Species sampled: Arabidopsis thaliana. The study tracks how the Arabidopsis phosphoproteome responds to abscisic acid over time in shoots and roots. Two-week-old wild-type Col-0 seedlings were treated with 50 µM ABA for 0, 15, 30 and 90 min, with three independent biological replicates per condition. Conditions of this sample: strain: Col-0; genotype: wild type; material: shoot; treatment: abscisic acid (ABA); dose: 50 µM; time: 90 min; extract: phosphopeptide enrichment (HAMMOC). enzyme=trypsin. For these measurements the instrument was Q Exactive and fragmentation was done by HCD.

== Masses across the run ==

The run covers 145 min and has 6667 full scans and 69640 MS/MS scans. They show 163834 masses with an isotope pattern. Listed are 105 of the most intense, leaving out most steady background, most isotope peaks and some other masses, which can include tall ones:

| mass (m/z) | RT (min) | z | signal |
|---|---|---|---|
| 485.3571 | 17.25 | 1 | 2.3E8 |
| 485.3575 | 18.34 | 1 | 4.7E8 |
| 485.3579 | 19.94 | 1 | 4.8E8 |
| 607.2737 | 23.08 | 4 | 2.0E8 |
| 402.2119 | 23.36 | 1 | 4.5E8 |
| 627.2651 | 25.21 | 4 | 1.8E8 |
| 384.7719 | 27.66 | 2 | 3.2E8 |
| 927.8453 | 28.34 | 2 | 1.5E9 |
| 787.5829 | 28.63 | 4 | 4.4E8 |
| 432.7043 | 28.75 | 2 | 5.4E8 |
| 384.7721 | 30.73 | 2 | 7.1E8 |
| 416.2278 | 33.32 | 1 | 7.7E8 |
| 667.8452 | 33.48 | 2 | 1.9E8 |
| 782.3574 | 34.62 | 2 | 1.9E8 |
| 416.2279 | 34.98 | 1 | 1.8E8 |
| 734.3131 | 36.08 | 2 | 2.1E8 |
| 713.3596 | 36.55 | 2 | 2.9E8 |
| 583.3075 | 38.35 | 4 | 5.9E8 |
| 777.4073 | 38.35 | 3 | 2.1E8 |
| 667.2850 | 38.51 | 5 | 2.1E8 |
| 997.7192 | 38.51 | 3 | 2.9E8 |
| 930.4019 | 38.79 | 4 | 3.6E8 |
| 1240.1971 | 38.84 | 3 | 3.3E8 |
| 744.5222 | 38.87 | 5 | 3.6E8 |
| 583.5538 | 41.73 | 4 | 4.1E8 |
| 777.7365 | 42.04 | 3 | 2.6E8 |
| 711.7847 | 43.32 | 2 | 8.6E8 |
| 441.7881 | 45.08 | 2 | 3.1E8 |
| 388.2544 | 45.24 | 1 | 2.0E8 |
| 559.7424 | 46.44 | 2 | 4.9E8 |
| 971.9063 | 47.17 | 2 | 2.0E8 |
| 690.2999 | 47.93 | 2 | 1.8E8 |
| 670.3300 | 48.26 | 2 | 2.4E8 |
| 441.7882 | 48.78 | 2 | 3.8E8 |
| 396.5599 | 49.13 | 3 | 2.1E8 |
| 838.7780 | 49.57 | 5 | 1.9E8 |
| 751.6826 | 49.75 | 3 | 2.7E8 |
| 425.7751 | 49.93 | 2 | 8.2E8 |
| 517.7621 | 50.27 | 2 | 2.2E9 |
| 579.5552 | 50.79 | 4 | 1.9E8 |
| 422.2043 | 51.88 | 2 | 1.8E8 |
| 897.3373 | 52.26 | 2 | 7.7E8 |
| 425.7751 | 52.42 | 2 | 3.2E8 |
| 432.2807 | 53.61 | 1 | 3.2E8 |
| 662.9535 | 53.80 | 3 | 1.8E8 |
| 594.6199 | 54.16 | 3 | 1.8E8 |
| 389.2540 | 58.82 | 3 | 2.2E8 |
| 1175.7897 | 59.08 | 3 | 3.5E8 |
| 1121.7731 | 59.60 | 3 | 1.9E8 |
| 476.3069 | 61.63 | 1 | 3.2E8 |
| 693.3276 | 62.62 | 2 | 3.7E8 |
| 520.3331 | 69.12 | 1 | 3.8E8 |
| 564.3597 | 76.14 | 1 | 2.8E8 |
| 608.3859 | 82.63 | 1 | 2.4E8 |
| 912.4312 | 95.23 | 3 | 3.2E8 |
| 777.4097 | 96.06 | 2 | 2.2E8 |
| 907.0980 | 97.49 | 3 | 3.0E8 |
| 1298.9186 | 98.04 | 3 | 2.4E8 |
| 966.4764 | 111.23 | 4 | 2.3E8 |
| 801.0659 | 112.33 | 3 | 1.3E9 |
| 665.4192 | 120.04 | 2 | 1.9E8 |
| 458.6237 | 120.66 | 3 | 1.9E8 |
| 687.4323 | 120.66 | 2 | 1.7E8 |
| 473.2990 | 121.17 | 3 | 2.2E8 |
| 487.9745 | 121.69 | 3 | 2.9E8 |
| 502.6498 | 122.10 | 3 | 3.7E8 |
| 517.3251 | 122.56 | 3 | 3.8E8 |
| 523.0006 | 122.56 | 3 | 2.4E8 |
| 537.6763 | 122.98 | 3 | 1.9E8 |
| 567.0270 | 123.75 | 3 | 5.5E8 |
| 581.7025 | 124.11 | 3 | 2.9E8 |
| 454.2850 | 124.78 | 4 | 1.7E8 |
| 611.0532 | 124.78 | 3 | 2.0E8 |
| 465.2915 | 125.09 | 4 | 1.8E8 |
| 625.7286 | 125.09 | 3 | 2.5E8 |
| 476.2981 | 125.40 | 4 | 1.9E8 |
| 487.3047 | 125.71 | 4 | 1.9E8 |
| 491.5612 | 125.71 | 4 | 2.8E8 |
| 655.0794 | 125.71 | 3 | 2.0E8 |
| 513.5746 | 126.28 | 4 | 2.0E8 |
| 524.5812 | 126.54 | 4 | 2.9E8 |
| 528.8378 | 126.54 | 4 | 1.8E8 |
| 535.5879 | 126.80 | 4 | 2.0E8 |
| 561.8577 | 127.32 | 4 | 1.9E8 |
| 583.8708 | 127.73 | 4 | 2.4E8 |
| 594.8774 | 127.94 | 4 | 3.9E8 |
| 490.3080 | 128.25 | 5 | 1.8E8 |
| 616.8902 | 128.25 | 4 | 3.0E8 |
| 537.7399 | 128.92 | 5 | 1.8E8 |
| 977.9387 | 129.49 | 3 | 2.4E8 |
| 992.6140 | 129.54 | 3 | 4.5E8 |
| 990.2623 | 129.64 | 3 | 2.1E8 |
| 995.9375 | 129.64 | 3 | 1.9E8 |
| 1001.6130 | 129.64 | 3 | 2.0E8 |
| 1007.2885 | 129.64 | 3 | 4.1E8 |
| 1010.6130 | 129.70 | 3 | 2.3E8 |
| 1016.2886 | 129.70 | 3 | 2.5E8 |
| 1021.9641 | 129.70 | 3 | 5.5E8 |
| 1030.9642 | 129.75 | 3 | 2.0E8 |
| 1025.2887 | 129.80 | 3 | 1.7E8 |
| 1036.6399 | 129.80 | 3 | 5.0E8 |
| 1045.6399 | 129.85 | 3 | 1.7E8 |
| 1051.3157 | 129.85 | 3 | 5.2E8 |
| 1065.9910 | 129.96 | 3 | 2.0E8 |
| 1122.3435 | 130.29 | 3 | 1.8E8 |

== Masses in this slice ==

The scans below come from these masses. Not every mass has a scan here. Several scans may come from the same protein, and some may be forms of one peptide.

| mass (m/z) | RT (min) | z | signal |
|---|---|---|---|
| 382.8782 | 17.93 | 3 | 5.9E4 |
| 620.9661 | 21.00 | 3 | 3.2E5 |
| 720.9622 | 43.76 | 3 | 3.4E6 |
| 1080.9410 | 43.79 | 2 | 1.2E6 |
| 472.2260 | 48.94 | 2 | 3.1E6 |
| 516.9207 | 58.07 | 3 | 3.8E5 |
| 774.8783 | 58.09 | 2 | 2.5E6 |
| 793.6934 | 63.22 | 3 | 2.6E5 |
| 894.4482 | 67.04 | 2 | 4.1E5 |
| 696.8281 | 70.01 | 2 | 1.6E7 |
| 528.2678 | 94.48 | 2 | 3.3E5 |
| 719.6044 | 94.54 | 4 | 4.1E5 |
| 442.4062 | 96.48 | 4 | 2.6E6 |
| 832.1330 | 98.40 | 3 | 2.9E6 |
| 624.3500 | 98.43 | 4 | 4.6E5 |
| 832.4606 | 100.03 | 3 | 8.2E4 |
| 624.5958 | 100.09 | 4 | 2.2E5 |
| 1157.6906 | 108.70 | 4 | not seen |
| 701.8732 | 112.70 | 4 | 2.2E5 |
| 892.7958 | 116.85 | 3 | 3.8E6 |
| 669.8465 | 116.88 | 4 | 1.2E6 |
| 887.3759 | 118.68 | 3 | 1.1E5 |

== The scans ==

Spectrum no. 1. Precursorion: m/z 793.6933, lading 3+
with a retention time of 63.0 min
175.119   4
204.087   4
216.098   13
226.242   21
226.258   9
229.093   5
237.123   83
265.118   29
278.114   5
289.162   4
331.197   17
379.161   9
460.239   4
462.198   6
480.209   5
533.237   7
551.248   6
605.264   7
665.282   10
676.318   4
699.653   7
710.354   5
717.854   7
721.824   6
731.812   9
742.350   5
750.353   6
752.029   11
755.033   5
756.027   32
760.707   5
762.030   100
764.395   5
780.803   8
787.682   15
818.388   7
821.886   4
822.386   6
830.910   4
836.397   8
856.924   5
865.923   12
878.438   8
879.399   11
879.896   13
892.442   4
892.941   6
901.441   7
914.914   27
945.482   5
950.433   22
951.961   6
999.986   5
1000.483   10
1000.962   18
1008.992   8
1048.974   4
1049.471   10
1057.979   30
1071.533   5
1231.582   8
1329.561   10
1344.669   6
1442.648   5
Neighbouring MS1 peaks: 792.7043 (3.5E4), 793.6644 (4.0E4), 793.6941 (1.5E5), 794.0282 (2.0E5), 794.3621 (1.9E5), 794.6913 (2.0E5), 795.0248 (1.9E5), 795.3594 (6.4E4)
Sequence: TYNTAADSLLGETS(+79.97)AKSEEPSK
Confidence: 0.65
Alternatives: TYNTAADSLLGET(+79.97)SAKSEEPSK (confidence 0.30)
Annotated peaks, taking the likeliest candidate:
331.20 y3
460.24 y4
676.32 y6
1329.56 y12
665.28 y12^2
1442.65 y13
721.82 y13^2
821.89 y15^2
879.40 y16^2
914.91 y17^2
950.43 y18^2
1000.96 y19^2
1057.98 y20^2
265.12 b2
379.16 b3
480.21 b4
551.25 b5
1231.58 y12-H3PO4
1344.67 y13-H3PO4
865.92 y17-H3PO4^2
901.44 y18-H3PO4^2
951.96 y19-H3PO4^2
1008.99 y20-H3PO4^2
1048.97 y20-H2O^2
1049.47 y20-NH3^2
462.20 b4-H2O
533.24 b5-H2O
605.26 b6-NH3
237.12 a2
787.68 precursor-H2O^3
216.10 NT internal
278.11 YN internal
822.39 y15^2 13C
879.90 y16^2 13C

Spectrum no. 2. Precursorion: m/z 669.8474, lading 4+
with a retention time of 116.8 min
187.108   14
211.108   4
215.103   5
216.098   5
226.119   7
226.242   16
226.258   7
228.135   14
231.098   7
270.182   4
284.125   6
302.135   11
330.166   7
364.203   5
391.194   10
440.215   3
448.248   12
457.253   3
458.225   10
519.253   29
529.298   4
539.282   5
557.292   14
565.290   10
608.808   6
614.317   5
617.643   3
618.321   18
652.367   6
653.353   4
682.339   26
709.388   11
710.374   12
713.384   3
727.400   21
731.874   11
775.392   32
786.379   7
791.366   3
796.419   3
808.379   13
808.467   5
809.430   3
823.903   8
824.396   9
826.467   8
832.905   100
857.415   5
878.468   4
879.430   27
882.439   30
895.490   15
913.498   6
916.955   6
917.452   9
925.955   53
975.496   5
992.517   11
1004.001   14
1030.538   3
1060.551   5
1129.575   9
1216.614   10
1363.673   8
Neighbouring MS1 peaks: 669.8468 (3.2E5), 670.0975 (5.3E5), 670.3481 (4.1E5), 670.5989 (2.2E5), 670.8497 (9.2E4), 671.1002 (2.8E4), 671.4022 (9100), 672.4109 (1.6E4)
Sequence: LNTEVLGVSVDSVFSHLAW(+3.99)VQTDR
Confidence: 0.90
Annotated peaks:
391.19 y3
519.25 y4
618.32 y5
879.43 y7
992.52 y8
1129.58 y9
565.29 y9^2
1216.61 y10
608.81 y10^2
1363.67 y11
682.34 y11^2
731.87 y12^2
775.39 y13^2
832.91 y14^2
882.44 y15^2
925.96 y16^2
617.64 y16^3
975.50 y17^2
1004.00 y18^2
1060.55 y19^2
228.14 b2
458.23 b4
557.29 b5
727.40 b7
826.47 b8
913.50 b9
791.37 y6-NH3
823.90 y14-H2O^2
824.40 y14-NH3^2
916.96 y16-H2O^2
211.11 b2-NH3
539.28 b5-H2O
652.37 b6-H2O
653.35 b6-NH3
709.39 b7-H2O
710.37 b7-NH3
895.49 b9-H2O
529.30 a5
187.11 VS internal
215.10 VD internal
216.10 NT internal
231.10 TE internal
270.18 VLG internal
284.13 SVD-H2O internal
302.14 SVD internal
330.17 TEV internal
917.45 y16-H2O^2 13C

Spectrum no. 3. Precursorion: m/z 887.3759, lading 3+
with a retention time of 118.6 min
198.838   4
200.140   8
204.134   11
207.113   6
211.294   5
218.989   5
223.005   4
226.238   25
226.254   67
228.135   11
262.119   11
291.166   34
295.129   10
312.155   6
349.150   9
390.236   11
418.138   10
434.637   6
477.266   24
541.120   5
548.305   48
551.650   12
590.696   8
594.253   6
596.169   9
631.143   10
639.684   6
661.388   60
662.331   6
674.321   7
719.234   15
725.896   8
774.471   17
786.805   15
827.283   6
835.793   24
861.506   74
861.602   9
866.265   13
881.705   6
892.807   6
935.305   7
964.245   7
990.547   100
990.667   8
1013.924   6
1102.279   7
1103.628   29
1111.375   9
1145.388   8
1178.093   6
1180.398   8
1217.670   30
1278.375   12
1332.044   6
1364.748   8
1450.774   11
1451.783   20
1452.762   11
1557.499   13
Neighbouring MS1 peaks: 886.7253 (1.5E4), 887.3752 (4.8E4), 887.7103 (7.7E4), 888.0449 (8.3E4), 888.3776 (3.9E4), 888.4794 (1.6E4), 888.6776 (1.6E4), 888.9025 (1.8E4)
Sequence: S(+79.97)NSM(+15.99)DGEM(+15.99)SSASFNIESILASVSGK
Confidence: 0.65
Alternatives: SNS(+79.97)M(+15.99)DGEM(+15.99)SSASFNIESILASVSGK (confidence 0.30)
Annotated peaks, taking the likeliest candidate:
204.13 y2
291.17 y3
390.24 y4
477.27 y5
548.31 y6
661.39 y7
774.47 y8
861.51 y9
990.55 y10
1103.63 y11
1217.67 y12
1364.75 y13
1451.78 y14
631.14 b5
964.25 b8
1557.50 b14
418.14 b4-H3PO4
719.23 b7-H3PO4
866.27 b8-H3PO4
1111.38 b11-H3PO4
1278.38 b12-H2O
881.71 precursor-NH3^3
200.14 NI-CO internal
228.14 NI internal
262.12 FN internal
349.15 SFN internal

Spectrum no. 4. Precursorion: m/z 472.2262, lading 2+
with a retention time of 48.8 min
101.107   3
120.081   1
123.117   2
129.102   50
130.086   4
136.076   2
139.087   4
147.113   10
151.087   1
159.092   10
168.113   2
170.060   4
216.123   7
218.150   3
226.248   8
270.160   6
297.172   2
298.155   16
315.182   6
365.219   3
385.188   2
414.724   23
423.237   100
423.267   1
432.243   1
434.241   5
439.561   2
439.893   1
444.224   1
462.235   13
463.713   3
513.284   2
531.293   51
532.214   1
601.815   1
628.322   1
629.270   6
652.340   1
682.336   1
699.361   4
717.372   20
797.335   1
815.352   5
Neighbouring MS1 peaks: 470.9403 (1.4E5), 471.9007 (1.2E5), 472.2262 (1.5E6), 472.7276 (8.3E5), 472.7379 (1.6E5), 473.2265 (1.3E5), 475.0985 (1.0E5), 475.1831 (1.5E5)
Sequence: KWPS(+79.97)FAK
Confidence: 0.99
Annotated peaks:
147.11 y1
218.15 y2
365.22 y3
532.21 y4
629.27 y5
815.35 y6
315.18 b2
797.34 b6
129.10 y1-H2O
130.09 y1-NH3
434.24 y4-H3PO4
531.29 y5-H3PO4
717.37 y6-H3PO4
297.17 b2-H2O
298.16 b2-NH3
628.32 b5-H3PO4
699.36 b6-H3PO4
101.11 a1
423.24 precursor-H3PO4^2
463.71 precursor-NH3^2
120.08 imm F
159.09 imm W

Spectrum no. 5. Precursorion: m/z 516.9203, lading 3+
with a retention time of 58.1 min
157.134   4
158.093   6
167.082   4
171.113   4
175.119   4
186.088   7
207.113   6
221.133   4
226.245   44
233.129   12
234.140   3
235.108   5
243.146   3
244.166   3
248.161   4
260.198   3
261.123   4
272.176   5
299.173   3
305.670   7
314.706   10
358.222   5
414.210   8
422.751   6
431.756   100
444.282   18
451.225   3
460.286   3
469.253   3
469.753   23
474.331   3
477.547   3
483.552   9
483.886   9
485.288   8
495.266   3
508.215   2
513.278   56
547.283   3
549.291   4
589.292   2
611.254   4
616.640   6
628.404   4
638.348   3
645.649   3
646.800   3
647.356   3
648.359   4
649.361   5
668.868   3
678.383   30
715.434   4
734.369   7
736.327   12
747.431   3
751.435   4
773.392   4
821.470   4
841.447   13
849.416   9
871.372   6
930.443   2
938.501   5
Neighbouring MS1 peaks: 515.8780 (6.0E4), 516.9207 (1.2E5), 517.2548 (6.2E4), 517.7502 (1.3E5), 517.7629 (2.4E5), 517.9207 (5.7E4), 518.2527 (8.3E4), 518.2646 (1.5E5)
Sequence: RSTS(+79.97)VPYYAPSIK
Confidence: 0.50
Alternatives: RS(+79.97)TSVPYYAPSIK (confidence 0.25); RST(+79.97)SVPYYAPSIK (confidence 0.20)
Annotated peaks, taking the likeliest candidate:
260.20 y2
444.28 y4
678.38 y6
841.45 y7
938.50 y8
469.75 y8^2
611.25 b5
871.37 b7
414.21 b4-H3PO4
513.28 b5-H3PO4
305.67 b6-H3PO4^2
773.39 b7-H3PO4

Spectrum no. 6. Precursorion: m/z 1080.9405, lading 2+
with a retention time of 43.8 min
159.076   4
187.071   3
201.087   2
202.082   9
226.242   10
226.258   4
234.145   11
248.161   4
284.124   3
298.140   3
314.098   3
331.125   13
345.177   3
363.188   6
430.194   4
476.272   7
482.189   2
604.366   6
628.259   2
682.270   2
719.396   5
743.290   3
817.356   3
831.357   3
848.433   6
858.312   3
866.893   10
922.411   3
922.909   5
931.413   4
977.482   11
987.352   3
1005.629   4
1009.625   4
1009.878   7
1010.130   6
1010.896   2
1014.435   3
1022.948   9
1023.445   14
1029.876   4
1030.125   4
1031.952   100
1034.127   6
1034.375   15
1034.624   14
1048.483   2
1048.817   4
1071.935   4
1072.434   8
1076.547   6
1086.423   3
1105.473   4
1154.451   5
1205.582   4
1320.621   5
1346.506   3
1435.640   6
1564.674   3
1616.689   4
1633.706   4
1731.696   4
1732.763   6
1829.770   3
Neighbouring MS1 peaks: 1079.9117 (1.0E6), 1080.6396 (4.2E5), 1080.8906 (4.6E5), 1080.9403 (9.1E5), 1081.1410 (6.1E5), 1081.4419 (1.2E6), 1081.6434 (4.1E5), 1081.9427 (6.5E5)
Sequence: SNEVS(+79.97)EDDEVEEDKLESK
Confidence: 0.99
Annotated peaks:
234.15 y2
363.19 y3
476.27 y4
604.37 y5
719.40 y6
848.43 y7
977.48 y8
1076.55 y9
1205.58 y10
1320.62 y11
1435.64 y12
1564.67 y13
1731.70 y14
202.08 b2
331.13 b3
430.19 b4
345.18 y3-H2O
1633.71 y14-H3PO4
817.36 y14-H3PO4^2
1732.76 y15-H3PO4
866.89 y15-H3PO4^2
931.41 y16-H3PO4^2
314.10 b3-NH3
628.26 b6-H3PO4
743.29 b7-H3PO4
858.31 b8-H3PO4
987.35 b9-H3PO4
1086.42 b10-H3PO4
1829.77 b16-H3PO4
1031.95 precursor-H3PO4^2
1071.94 precursor-H2O^2
1072.43 precursor-NH3^2

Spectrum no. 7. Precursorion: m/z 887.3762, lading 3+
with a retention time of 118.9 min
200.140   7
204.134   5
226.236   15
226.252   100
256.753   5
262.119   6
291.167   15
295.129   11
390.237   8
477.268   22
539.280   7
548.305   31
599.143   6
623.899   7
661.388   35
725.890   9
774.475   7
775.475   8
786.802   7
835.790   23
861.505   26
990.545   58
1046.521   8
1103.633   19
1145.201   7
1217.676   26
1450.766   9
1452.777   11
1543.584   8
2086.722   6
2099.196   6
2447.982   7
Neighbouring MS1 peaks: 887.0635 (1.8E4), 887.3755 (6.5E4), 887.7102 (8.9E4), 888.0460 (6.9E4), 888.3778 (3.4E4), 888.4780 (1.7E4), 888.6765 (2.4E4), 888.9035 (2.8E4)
Sequence: S(+79.97)NSM(+15.99)DGEM(+15.99)SSASFNIESILASVSGK
Confidence: 0.30
Alternatives: SNS(+79.97)M(+15.99)DGEM(+15.99)SSASFNIESILASVSGK (confidence 0.20); SNSM(+15.99)DGEM(+15.99)S(+79.97)SASFNIESILASVSGK (confidence 0.15); SNSM(+15.99)DGEM(+15.99)SS(+79.97)ASFNIESILASVSGK (confidence 0.15)
Annotated peaks, taking the likeliest candidate:
204.13 y2
291.17 y3
390.24 y4
477.27 y5
548.31 y6
661.39 y7
774.48 y8
861.51 y9
990.55 y10
1103.63 y11
1217.68 y12
262.12 FN internal

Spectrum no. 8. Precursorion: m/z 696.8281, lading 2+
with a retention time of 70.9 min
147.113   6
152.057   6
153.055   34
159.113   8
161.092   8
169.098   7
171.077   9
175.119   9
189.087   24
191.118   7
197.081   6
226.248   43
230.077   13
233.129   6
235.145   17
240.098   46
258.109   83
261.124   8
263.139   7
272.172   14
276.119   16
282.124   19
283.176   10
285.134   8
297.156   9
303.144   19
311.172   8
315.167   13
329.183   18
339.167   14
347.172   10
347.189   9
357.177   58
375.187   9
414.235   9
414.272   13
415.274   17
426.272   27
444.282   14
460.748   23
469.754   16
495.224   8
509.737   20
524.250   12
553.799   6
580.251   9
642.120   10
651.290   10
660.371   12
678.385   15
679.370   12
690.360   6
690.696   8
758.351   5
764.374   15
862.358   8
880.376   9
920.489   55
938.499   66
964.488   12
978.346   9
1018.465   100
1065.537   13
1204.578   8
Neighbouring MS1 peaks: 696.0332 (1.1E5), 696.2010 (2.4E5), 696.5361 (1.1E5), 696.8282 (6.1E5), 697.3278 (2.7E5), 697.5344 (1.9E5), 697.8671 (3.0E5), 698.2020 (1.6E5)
Sequence: STSVPYYAPS(+79.97)IK
Confidence: 0.99
Annotated peaks:
147.11 y1
524.25 y4
758.35 y6
1018.47 y8
509.74 y8^2
189.09 b2
276.12 b3
375.19 b4
426.27 y4-H3PO4
660.37 y6-H3PO4
920.49 y8-H3PO4
460.75 y8-H3PO4^2
553.80 y10-H3PO4^2
171.08 b2-H2O
258.11 b3-H2O
357.18 b4-H2O
161.09 a2
169.10 AP internal
233.13 PY-CO internal
261.12 PY internal
495.22 PYYA internal

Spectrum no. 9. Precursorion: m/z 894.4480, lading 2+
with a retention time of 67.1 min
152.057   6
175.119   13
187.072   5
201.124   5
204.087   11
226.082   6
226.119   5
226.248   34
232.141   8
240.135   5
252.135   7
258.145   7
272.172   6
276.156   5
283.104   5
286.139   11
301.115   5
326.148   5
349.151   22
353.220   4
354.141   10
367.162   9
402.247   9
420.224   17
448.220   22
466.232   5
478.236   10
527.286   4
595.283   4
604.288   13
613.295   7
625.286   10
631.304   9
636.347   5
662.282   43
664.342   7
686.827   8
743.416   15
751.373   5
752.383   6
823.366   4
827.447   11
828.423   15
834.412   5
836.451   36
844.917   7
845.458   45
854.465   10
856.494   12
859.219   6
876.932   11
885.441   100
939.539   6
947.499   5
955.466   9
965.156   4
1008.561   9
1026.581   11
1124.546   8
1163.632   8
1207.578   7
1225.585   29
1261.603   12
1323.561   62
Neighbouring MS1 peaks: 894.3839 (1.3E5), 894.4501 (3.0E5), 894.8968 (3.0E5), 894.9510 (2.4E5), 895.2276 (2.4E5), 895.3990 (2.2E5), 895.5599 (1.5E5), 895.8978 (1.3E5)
Sequence: EGVIQHST(+79.97)INNLGIGR
Confidence: 0.95
Annotated peaks:
175.12 y1
232.14 y2
402.25 y4
743.42 y7
856.49 y8
1124.55 y10
1261.60 y11
631.30 y11^2
187.07 b2
286.14 b3
527.29 b5
664.34 b6
751.37 b7
939.54 y9-H3PO4
1163.63 y11-H3PO4
686.83 y12-NH3^2
834.41 b8-H3PO4
947.50 b9-H3PO4
258.15 a3
636.35 a6
845.46 precursor-H3PO4^2
885.44 precursor-H2O^2

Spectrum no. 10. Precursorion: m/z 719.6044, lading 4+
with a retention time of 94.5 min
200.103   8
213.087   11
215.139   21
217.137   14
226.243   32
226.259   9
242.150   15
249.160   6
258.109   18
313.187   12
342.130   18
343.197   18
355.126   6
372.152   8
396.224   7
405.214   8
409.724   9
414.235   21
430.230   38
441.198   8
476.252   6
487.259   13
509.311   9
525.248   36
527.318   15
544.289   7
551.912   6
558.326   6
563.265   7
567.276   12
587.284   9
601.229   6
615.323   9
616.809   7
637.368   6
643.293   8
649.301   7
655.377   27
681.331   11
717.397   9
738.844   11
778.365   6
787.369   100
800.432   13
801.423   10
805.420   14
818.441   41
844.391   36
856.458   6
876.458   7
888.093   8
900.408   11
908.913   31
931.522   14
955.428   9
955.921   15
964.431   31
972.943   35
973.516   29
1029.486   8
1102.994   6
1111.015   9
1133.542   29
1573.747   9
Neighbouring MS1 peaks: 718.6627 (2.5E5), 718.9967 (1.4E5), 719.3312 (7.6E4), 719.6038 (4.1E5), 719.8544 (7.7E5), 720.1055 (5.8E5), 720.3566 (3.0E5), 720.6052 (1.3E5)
Sequence: TLQALQYIQENPDEVC(+57.02)PAGW(+3.99)KPGEK
Confidence: 0.85
Annotated peaks:
430.23 y4
558.33 y5
805.42 y7
876.46 y8
973.52 y9
487.26 y9^2
1133.54 y10
567.28 y10^2
616.81 y11^2
681.33 y12^2
738.84 y13^2
1573.75 y14
787.37 y14^2
525.25 y14^3
844.39 y15^2
563.27 y15^3
908.91 y16^2
972.94 y17^2
1029.49 y18^2
1111.02 y19^2
215.14 b2
343.20 b3
414.24 b4
527.32 b5
655.38 b6
818.44 b7
931.52 b8
778.37 y14-H2O^2
900.41 y16-NH3^2
964.43 y17-NH3^2
396.22 b4-H2O
509.31 b5-H2O
637.37 b6-H2O
800.43 b7-H2O
200.10 QA internal
213.09 PD internal
242.15 LQ internal
258.11 QE internal
313.19 LQA internal
342.13 PDE internal
372.15 QEN internal
405.21 LQY internal
441.20 PDEV internal
476.25 ALQY internal
544.29 PAGW(+3.99)K internal
601.23 PDEVC(+57.02) internal

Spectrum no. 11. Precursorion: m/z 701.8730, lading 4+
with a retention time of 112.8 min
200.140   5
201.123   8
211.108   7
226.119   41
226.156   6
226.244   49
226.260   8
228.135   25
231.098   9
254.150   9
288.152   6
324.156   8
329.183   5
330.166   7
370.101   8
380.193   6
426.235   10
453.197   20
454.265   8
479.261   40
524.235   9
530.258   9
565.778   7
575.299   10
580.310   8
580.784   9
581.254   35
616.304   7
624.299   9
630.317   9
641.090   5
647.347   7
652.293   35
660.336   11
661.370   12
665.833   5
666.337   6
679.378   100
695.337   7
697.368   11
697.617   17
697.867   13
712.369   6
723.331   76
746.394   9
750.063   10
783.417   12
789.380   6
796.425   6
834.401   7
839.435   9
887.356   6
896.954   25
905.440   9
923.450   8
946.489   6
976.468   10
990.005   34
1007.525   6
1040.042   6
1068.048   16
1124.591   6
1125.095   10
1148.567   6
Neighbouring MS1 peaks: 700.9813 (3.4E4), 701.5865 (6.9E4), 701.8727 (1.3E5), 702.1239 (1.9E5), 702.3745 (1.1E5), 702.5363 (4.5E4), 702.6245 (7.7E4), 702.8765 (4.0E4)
Sequence: LNTEVLGVSVDSVFSHLAW(+3.99)VQTDRK
Confidence: 0.40
Annotated peaks:
647.35 y5
1007.53 y8
746.39 y12^2
839.44 y14^2
896.95 y15^2
946.49 y16^2
990.01 y17^2
660.34 y17^3
1068.05 y19^2
712.37 y19^3
1124.59 y20^2
750.06 y20^3
228.14 b2
329.18 b3
630.32 y5-NH3
211.11 b2-NH3
200.14 a2
697.37 precursor-H2O^4
697.62 precursor-NH3^4
330.17 TEV internal
697.87 precursor-NH3^4 13C
1125.10 y20^2 13C

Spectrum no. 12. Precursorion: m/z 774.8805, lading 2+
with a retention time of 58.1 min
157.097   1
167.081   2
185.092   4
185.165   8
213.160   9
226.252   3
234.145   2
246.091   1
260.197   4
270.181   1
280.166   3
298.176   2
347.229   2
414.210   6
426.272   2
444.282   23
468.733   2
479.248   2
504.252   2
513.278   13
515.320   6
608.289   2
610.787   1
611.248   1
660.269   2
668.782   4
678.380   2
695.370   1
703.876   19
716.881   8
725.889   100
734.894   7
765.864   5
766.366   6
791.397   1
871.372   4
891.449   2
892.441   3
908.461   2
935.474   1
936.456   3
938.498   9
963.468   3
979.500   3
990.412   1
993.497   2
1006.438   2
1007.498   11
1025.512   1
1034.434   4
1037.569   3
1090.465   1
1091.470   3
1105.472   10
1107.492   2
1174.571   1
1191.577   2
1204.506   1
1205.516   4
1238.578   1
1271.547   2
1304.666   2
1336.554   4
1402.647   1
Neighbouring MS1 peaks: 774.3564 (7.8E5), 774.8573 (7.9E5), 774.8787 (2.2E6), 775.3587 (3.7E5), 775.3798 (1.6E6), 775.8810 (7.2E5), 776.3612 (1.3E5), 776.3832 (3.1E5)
Sequence: RSTS(+79.97)VPYYAPSIK
Confidence: 0.65
Alternatives: RS(+79.97)TSVPYYAPSIK (confidence 0.20); RST(+79.97)SVPYYAPSIK (confidence 0.15)
Annotated peaks, taking the likeliest candidate:
260.20 y2
347.23 y3
444.28 y4
515.32 y5
678.38 y6
938.50 y8
1037.57 y9
871.37 b7
1034.43 b8
1105.47 b9
1402.65 b12
426.27 y4-H2O
414.21 b4-H3PO4
513.28 b5-H3PO4
936.46 b8-H3PO4
468.73 b8-H3PO4^2
1007.50 b9-H3PO4
504.25 b9-H3PO4^2
1191.58 b11-H3PO4
1271.55 b11-H2O
1304.67 b12-H3PO4
1006.44 a8
725.89 precursor-H3PO4^2
766.37 precursor-NH3^2
157.10 PS-CO internal
167.08 PS-H2O internal
185.09 PS internal
280.17 PSI-H2O internal
298.18 PSI internal

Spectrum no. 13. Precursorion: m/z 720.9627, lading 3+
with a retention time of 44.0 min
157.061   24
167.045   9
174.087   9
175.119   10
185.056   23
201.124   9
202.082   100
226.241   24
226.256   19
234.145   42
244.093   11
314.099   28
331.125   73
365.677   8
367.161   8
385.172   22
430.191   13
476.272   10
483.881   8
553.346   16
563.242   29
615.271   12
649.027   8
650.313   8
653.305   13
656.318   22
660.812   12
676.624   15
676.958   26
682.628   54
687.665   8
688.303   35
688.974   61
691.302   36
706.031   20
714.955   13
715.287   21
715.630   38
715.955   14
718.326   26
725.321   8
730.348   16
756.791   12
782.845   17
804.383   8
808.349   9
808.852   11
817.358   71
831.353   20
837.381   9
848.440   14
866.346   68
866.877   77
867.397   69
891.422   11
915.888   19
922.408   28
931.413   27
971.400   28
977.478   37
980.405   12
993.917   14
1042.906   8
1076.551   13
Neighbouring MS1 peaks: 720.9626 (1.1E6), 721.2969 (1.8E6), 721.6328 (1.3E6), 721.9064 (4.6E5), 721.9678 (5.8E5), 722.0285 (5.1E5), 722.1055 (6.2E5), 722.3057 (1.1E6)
The same neutral mass as scan 6, in a different charge state and at about the same time. Recurring here: that scan's b2, b3, b4, y2, y4, y7, y8 and y9.
Sequence: SNEVS(+79.97)EDDEVEEDKLESK
Confidence: 0.99
Annotated peaks:
234.15 y2
476.27 y4
848.44 y7
977.48 y8
1076.55 y9
660.81 y11^2
718.33 y12^2
782.85 y13^2
866.35 y14^2
915.89 y15^2
980.41 y16^2
202.08 b2
331.13 b3
430.19 b4
817.36 y14-H3PO4^2
931.41 y16-H3PO4^2
971.40 y16-H2O^2
185.06 b2-NH3
314.10 b3-NH3
174.09 a2
688.30 precursor-H3PO4^3
714.96 precursor-H2O^3
715.29 precursor-NH3^3
244.09 NE internal

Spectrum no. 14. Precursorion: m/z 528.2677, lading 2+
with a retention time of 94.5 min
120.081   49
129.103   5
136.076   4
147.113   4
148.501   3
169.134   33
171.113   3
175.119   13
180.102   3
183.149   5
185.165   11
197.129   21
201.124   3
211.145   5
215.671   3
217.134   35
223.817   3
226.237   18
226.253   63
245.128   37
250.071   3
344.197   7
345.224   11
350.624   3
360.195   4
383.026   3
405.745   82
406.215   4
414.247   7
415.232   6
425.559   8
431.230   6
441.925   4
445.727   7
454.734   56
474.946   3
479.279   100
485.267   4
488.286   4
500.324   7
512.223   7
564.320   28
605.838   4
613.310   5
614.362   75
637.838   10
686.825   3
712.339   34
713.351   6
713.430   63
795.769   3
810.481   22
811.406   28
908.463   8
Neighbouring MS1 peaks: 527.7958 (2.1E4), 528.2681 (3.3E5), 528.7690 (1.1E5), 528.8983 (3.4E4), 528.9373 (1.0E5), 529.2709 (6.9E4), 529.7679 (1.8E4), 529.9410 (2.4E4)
Sequence: FPVSLS(+79.97)GIR
Confidence: 0.98
Annotated peaks:
175.12 y1
345.22 y3
512.22 y4
712.34 y6
811.41 y7
908.46 y8
454.73 y8^2
245.13 b2
344.20 b3
431.23 b4
414.25 y4-H3PO4
614.36 y6-H3PO4
713.43 y7-H3PO4
810.48 y8-H3PO4
405.75 y8-H3PO4^2
445.73 y8-H2O^2
217.13 a2
479.28 precursor-H3PO4^2
169.13 PV-CO internal
171.11 GI internal
197.13 PV internal
201.12 SL internal
120.08 imm F

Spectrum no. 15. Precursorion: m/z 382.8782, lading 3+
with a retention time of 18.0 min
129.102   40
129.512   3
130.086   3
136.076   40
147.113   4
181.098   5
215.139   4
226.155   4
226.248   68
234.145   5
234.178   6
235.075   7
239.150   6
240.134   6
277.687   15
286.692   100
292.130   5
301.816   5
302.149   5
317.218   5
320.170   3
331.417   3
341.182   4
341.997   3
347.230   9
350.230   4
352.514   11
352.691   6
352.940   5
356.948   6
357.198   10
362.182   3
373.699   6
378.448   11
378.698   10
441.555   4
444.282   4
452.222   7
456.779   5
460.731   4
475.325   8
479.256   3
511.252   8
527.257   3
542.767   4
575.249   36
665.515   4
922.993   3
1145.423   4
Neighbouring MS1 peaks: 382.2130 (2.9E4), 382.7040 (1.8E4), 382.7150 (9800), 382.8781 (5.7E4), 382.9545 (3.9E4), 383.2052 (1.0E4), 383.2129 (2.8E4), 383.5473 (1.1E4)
Sequence: SM(+15.99)KPDPKLSK
Confidence: 0.90
Annotated peaks:
147.11 y1
234.15 y2
347.23 y3
475.33 y4
286.69 y5^2
456.78 y8^2
235.08 b2
575.25 b5
129.10 y1-H2O
130.09 y1-NH3
277.69 y5-H2O^2
511.25 b5-CH4SO
341.18 KPD internal

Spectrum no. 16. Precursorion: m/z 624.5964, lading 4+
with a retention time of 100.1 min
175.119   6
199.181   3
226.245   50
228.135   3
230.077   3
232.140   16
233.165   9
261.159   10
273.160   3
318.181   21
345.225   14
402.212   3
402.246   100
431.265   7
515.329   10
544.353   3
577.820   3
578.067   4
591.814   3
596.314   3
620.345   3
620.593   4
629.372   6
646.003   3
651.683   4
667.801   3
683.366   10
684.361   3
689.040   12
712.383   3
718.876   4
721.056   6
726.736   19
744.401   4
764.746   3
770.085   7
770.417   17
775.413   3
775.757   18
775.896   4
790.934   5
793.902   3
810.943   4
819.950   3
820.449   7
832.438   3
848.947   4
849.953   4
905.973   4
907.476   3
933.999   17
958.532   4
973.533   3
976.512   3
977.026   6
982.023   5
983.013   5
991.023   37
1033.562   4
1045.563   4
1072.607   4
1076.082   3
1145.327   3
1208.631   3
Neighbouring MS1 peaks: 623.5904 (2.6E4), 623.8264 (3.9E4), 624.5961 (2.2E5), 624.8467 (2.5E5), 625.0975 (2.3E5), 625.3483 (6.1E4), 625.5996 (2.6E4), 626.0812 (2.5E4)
Against scan 9, this peptide measures about 707.48 Da heavier. The peaks in common include scan 9's y1, y2 and y4.
Sequence: GLFIIDKEGVIQHSTIN(+0.98)NLGIGR
Confidence: 0.98
Annotated peaks:
175.12 y1
232.14 y2
345.23 y3
402.25 y4
515.33 y5
629.37 y6
744.40 y7
958.53 y9
1045.56 y10
591.81 y11^2
712.38 y13^2
976.51 y18^2
689.04 y19^3
726.74 y20^3
775.76 y21^3
318.18 b3
431.27 b4
544.35 b5
973.53 b9
1072.61 b10
819.95 b15^2
934.00 b17^2
991.02 b18^2
1076.08 b20^2
810.94 b15-H2O^2
982.02 b18-H2O^2
620.35 precursor-NH3^4
228.14 NL internal
230.08 N(+0.98)N internal
233.17 LF-CO internal
261.16 LF internal
620.59 precursor-NH3^4 13C

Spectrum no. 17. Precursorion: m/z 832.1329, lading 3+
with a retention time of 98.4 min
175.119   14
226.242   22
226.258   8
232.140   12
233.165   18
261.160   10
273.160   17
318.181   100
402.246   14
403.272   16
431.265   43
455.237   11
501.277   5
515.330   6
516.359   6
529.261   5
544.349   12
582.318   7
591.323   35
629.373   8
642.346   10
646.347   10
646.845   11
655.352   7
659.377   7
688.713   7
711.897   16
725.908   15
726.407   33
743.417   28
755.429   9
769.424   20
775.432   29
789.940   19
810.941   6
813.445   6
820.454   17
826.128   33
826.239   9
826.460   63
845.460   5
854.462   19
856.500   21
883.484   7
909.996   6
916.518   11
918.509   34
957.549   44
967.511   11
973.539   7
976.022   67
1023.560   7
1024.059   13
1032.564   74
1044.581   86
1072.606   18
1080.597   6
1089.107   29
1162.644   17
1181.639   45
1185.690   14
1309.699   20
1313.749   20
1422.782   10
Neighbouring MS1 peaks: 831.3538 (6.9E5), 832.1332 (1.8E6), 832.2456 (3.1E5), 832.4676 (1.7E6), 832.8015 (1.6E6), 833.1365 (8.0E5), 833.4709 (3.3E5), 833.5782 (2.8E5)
Against scan 16, the neutral mass is about 0.98 Da lighter. Shared peaks include scan 16's b5, b9, b10, y1, y2, y4, y5 and y6. Moved by the same mass, divided by the ion's charge: that scan's y7 to 743.42, y9 to 957.55, y10 to 1044.58, y11^2 to 591.32, y13^2 to 711.90.
Sequence: GLFIIDKEGVIQHSTINNLGIGR
Confidence: 0.99
Annotated peaks:
175.12 y1
232.14 y2
402.25 y4
515.33 y5
629.37 y6
743.42 y7
856.50 y8
957.55 y9
1044.58 y10
1181.64 y11
591.32 y11^2
1309.70 y12
655.35 y12^2
1422.78 y13
711.90 y13^2
789.94 y15^2
854.46 y16^2
918.51 y17^2
976.02 y18^2
1032.56 y19^2
1089.11 y20^2
726.41 y20^3
1162.64 y21^2
775.43 y21^3
318.18 b3
431.27 b4
544.35 b5
659.38 b6
916.52 b8
973.54 b9
1072.61 b10
1185.69 b11
1313.75 b12
725.91 b13^2
769.42 b14^2
582.32 y11-H2O^2
646.35 y12-H2O^2
646.85 y12-NH3^2
845.46 y16-H2O^2
910.00 y17-NH3^2
967.51 y18-NH3^2
1023.56 y19-H2O^2
1024.06 y19-NH3^2
1080.60 y20-NH3^2
810.94 b15-H2O^2
403.27 a4
826.13 precursor-H2O^3
826.46 precursor-NH3^3
233.17 LF-CO internal
261.16 LF internal

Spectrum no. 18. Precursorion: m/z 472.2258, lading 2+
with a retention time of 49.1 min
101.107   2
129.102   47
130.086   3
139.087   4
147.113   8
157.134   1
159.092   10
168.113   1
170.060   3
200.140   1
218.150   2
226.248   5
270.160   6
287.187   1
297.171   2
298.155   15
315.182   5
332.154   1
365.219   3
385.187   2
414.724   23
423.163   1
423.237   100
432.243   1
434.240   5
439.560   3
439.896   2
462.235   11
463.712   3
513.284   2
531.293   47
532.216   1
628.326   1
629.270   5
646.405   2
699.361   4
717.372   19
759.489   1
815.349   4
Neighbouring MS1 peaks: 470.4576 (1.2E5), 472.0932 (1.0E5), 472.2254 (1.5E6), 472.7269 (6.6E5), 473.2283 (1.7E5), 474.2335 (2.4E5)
The same precursor as scan 4 and at about the same time. The peaks in common include that scan's b2, y1, y2, y3, y4, y5 and y6.
Sequence: KWPS(+79.97)FAK
Confidence: 0.99
Annotated peaks:
147.11 y1
218.15 y2
365.22 y3
532.22 y4
629.27 y5
815.35 y6
315.18 b2
129.10 y1-H2O
130.09 y1-NH3
200.14 y2-H2O
434.24 y4-H3PO4
531.29 y5-H3PO4
717.37 y6-H3PO4
297.17 b2-H2O
298.16 b2-NH3
628.33 b5-H3PO4
699.36 b6-H3PO4
101.11 a1
287.19 a2
423.24 precursor-H3PO4^2
463.71 precursor-NH3^2
159.09 imm W

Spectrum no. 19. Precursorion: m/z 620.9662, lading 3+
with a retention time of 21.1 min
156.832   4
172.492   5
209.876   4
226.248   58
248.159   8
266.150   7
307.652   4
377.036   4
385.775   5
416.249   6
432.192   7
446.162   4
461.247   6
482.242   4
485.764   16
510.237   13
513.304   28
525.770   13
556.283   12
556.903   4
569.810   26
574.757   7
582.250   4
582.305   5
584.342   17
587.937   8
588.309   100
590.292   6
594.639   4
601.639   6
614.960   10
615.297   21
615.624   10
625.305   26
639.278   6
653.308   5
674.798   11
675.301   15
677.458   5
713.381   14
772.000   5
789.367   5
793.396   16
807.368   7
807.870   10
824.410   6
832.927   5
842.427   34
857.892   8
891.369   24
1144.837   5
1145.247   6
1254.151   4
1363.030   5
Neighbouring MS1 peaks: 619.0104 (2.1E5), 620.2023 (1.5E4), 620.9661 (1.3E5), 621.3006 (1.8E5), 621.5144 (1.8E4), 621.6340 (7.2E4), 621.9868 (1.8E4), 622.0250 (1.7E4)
Sequence: VGQRDS(+79.97)PAKEEAPPATK
Confidence: 0.99
Annotated peaks:
248.16 y2
416.25 y4
513.30 y5
584.34 y6
713.38 y7
842.43 y8
485.76 y9^2
569.81 y11^2
653.31 y12^2
556.28 b5
891.37 b8
510.24 b9^2
574.76 b10^2
639.28 b11^2
674.80 b12^2
807.37 b15^2
857.89 b16^2
824.41 y8-H2O
625.31 b6-H3PO4
793.40 b8-H3PO4
461.25 b9-H3PO4^2
525.77 b10-H3PO4^2
590.29 b11-H3PO4^2
588.31 precursor-H3PO4^3
614.96 precursor-H2O^3
615.30 precursor-NH3^3
266.15 APP internal
675.30 b12^2 13C
807.87 b15^2 13C

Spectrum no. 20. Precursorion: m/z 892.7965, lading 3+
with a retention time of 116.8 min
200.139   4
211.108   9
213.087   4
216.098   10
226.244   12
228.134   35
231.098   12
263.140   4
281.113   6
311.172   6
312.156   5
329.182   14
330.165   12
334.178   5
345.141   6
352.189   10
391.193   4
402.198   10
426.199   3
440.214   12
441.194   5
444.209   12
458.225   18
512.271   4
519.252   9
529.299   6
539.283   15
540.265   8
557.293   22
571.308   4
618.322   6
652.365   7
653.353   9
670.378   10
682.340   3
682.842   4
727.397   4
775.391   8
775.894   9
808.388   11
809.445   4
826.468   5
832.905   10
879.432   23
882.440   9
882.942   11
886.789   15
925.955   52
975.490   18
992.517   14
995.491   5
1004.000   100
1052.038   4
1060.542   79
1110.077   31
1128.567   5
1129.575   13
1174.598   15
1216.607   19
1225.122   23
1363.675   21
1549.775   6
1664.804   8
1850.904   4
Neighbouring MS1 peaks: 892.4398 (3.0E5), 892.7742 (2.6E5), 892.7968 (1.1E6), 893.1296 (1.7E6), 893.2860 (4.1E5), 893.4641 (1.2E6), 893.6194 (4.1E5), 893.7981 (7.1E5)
Same neutral mass as scan 2, at another charge and at about the same time. Recurring here: scan 2's y11^2, y13^2, y14^2, y15^2, y16^2, y17^2, y18^2 and y19^2.
Sequence: LNTEVLGVSVDSVFSHLAW(+3.99)VQTDR
Confidence: 0.90
Annotated peaks:
391.19 y3
519.25 y4
618.32 y5
808.39 y6
879.43 y7
992.52 y8
1129.58 y9
1216.61 y10
1363.68 y11
682.34 y11^2
1549.78 y13
775.39 y13^2
1664.80 y14
832.91 y14^2
882.44 y15^2
1850.90 y16
925.96 y16^2
975.49 y17^2
1004.00 y18^2
1060.54 y19^2
1110.08 y20^2
1174.60 y21^2
1225.12 y22^2
228.13 b2
329.18 b3
458.23 b4
557.29 b5
670.38 b6
727.40 b7
826.47 b8
995.49 y18-NH3^2
1052.04 y19-NH3^2
211.11 b2-NH3
311.17 b3-H2O
312.16 b3-NH3
441.19 b4-NH3
539.28 b5-H2O
540.27 b5-NH3
652.37 b6-H2O
653.35 b6-NH3
809.45 b8-NH3
200.14 a2
529.30 a5
886.79 precursor-H2O^3
213.09 TE-H2O internal
216.10 NT internal
231.10 TE internal
330.17 TEV internal
334.18 SVF internal
345.14 NTE internal
444.21 NTEV internal
682.84 y11^2 13C
775.89 y13^2 13C
882.94 y15^2 13C

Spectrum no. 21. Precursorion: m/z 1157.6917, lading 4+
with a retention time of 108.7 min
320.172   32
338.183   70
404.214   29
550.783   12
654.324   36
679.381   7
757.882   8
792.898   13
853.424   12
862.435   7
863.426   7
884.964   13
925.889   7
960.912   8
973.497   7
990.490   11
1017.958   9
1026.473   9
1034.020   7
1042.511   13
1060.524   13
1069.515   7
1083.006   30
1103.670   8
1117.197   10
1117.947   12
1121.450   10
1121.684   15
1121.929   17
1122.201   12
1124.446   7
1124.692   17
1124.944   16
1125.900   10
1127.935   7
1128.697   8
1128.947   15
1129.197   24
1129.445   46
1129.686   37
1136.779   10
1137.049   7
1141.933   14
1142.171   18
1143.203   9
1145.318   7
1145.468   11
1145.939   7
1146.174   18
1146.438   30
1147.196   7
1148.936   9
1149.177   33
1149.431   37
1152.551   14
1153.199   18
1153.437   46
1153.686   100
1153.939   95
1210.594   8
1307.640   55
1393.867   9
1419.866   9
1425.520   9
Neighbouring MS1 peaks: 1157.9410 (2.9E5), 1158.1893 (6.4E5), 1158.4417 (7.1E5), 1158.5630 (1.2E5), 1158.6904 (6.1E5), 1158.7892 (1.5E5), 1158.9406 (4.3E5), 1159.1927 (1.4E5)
Sequence: unidentified

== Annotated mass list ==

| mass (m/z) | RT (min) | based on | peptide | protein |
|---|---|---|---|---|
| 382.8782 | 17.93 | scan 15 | SM(+15.99)KPDPKLSK | BAS1 (or a close relative) |
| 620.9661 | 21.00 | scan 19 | VGQRDS(+79.97)PAKEEAPPATK | At5g65687 |
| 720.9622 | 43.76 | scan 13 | SNEVS(+79.97)EDDEVEEDKLESK | At5g65687 |
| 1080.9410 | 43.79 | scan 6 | SNEVS(+79.97)EDDEVEEDKLESK | At5g65687 |
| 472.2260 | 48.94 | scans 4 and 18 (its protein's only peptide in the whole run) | KWPS(+79.97)FAK | SAUR78 (rests on one peptide) |
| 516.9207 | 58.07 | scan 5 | RSTS(+79.97)VPYYAPSIK (site uncertain) | hypothetical protein (A0A654FW52) |
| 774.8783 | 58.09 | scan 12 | RSTS(+79.97)VPYYAPSIK (site uncertain) | hypothetical protein (A0A654FW52) |
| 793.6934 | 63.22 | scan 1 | TYNTAADSLLGETS(+79.97)AKSEEPSK (site uncertain) | NOP5-2 |
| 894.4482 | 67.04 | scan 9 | EGVIQHST(+79.97)INNLGIGR | BAS1 (or a close relative) |
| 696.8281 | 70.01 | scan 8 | STSVPYYAPS(+79.97)IK | hypothetical protein (A0A654FW52) |
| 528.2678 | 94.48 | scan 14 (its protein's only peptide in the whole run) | FPVSLS(+79.97)GIR | WRKY6 (rests on one peptide) |
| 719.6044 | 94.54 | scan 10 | TLQALQYIQENPDEVC(+57.02)PAGW(+3.99)KPGEK | BAS1 |
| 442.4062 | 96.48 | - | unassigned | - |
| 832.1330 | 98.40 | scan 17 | GLFIIDKEGVIQHSTINNLGIGR | BAS1 (or a close relative) |
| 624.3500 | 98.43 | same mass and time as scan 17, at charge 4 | GLFIIDKEGVIQHSTINNLGIGR | BAS1 (or a close relative) |
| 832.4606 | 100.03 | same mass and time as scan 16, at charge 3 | GLFIIDKEGVIQHSTIN(+0.98)NLGIGR | BAS1 (or a close relative) |
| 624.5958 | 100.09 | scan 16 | GLFIIDKEGVIQHSTIN(+0.98)NLGIGR | BAS1 (or a close relative) |
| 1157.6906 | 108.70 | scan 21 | unassigned | - |
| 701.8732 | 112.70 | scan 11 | LNTEVLGVSVDSVFSHLAW(+3.99)VQTDRK (only a guess) | BAS1 (or a close relative), if the peptide is right |
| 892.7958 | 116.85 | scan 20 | LNTEVLGVSVDSVFSHLAW(+3.99)VQTDR | BAS1 (or a close relative) |
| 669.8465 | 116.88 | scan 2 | LNTEVLGVSVDSVFSHLAW(+3.99)VQTDR | BAS1 (or a close relative) |
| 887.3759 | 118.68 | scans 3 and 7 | S(+79.97)NSM(+15.99)DGEM(+15.99)SSASFNIESILASVSGK (site uncertain) | VIP1 |

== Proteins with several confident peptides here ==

- Scans 2, 9, 10, 15, 16, 17 and 20: 5 peptides of 2-Cys peroxiredoxin BAS1, chloroplastic (BAS1, Q96291). These scans cover residues 136-159, 196-218 and 226-260 of its 266 residues. 4 of the peptides could also come from a close relative. Scan 11 may belong here too.
- Scans 5, 8 and 12: 2 peptides of hypothetical protein (At4g36500, A0A654FW52). These scans cover residues 36-48 of its 122 residues.
- Scans 6, 13 and 19: 2 peptides of Probable sphingolipid transporter spinster homolog 1 (At5g65687, Q6NMN6). These scans cover residues 4-20 and 468-485 of its 492 residues.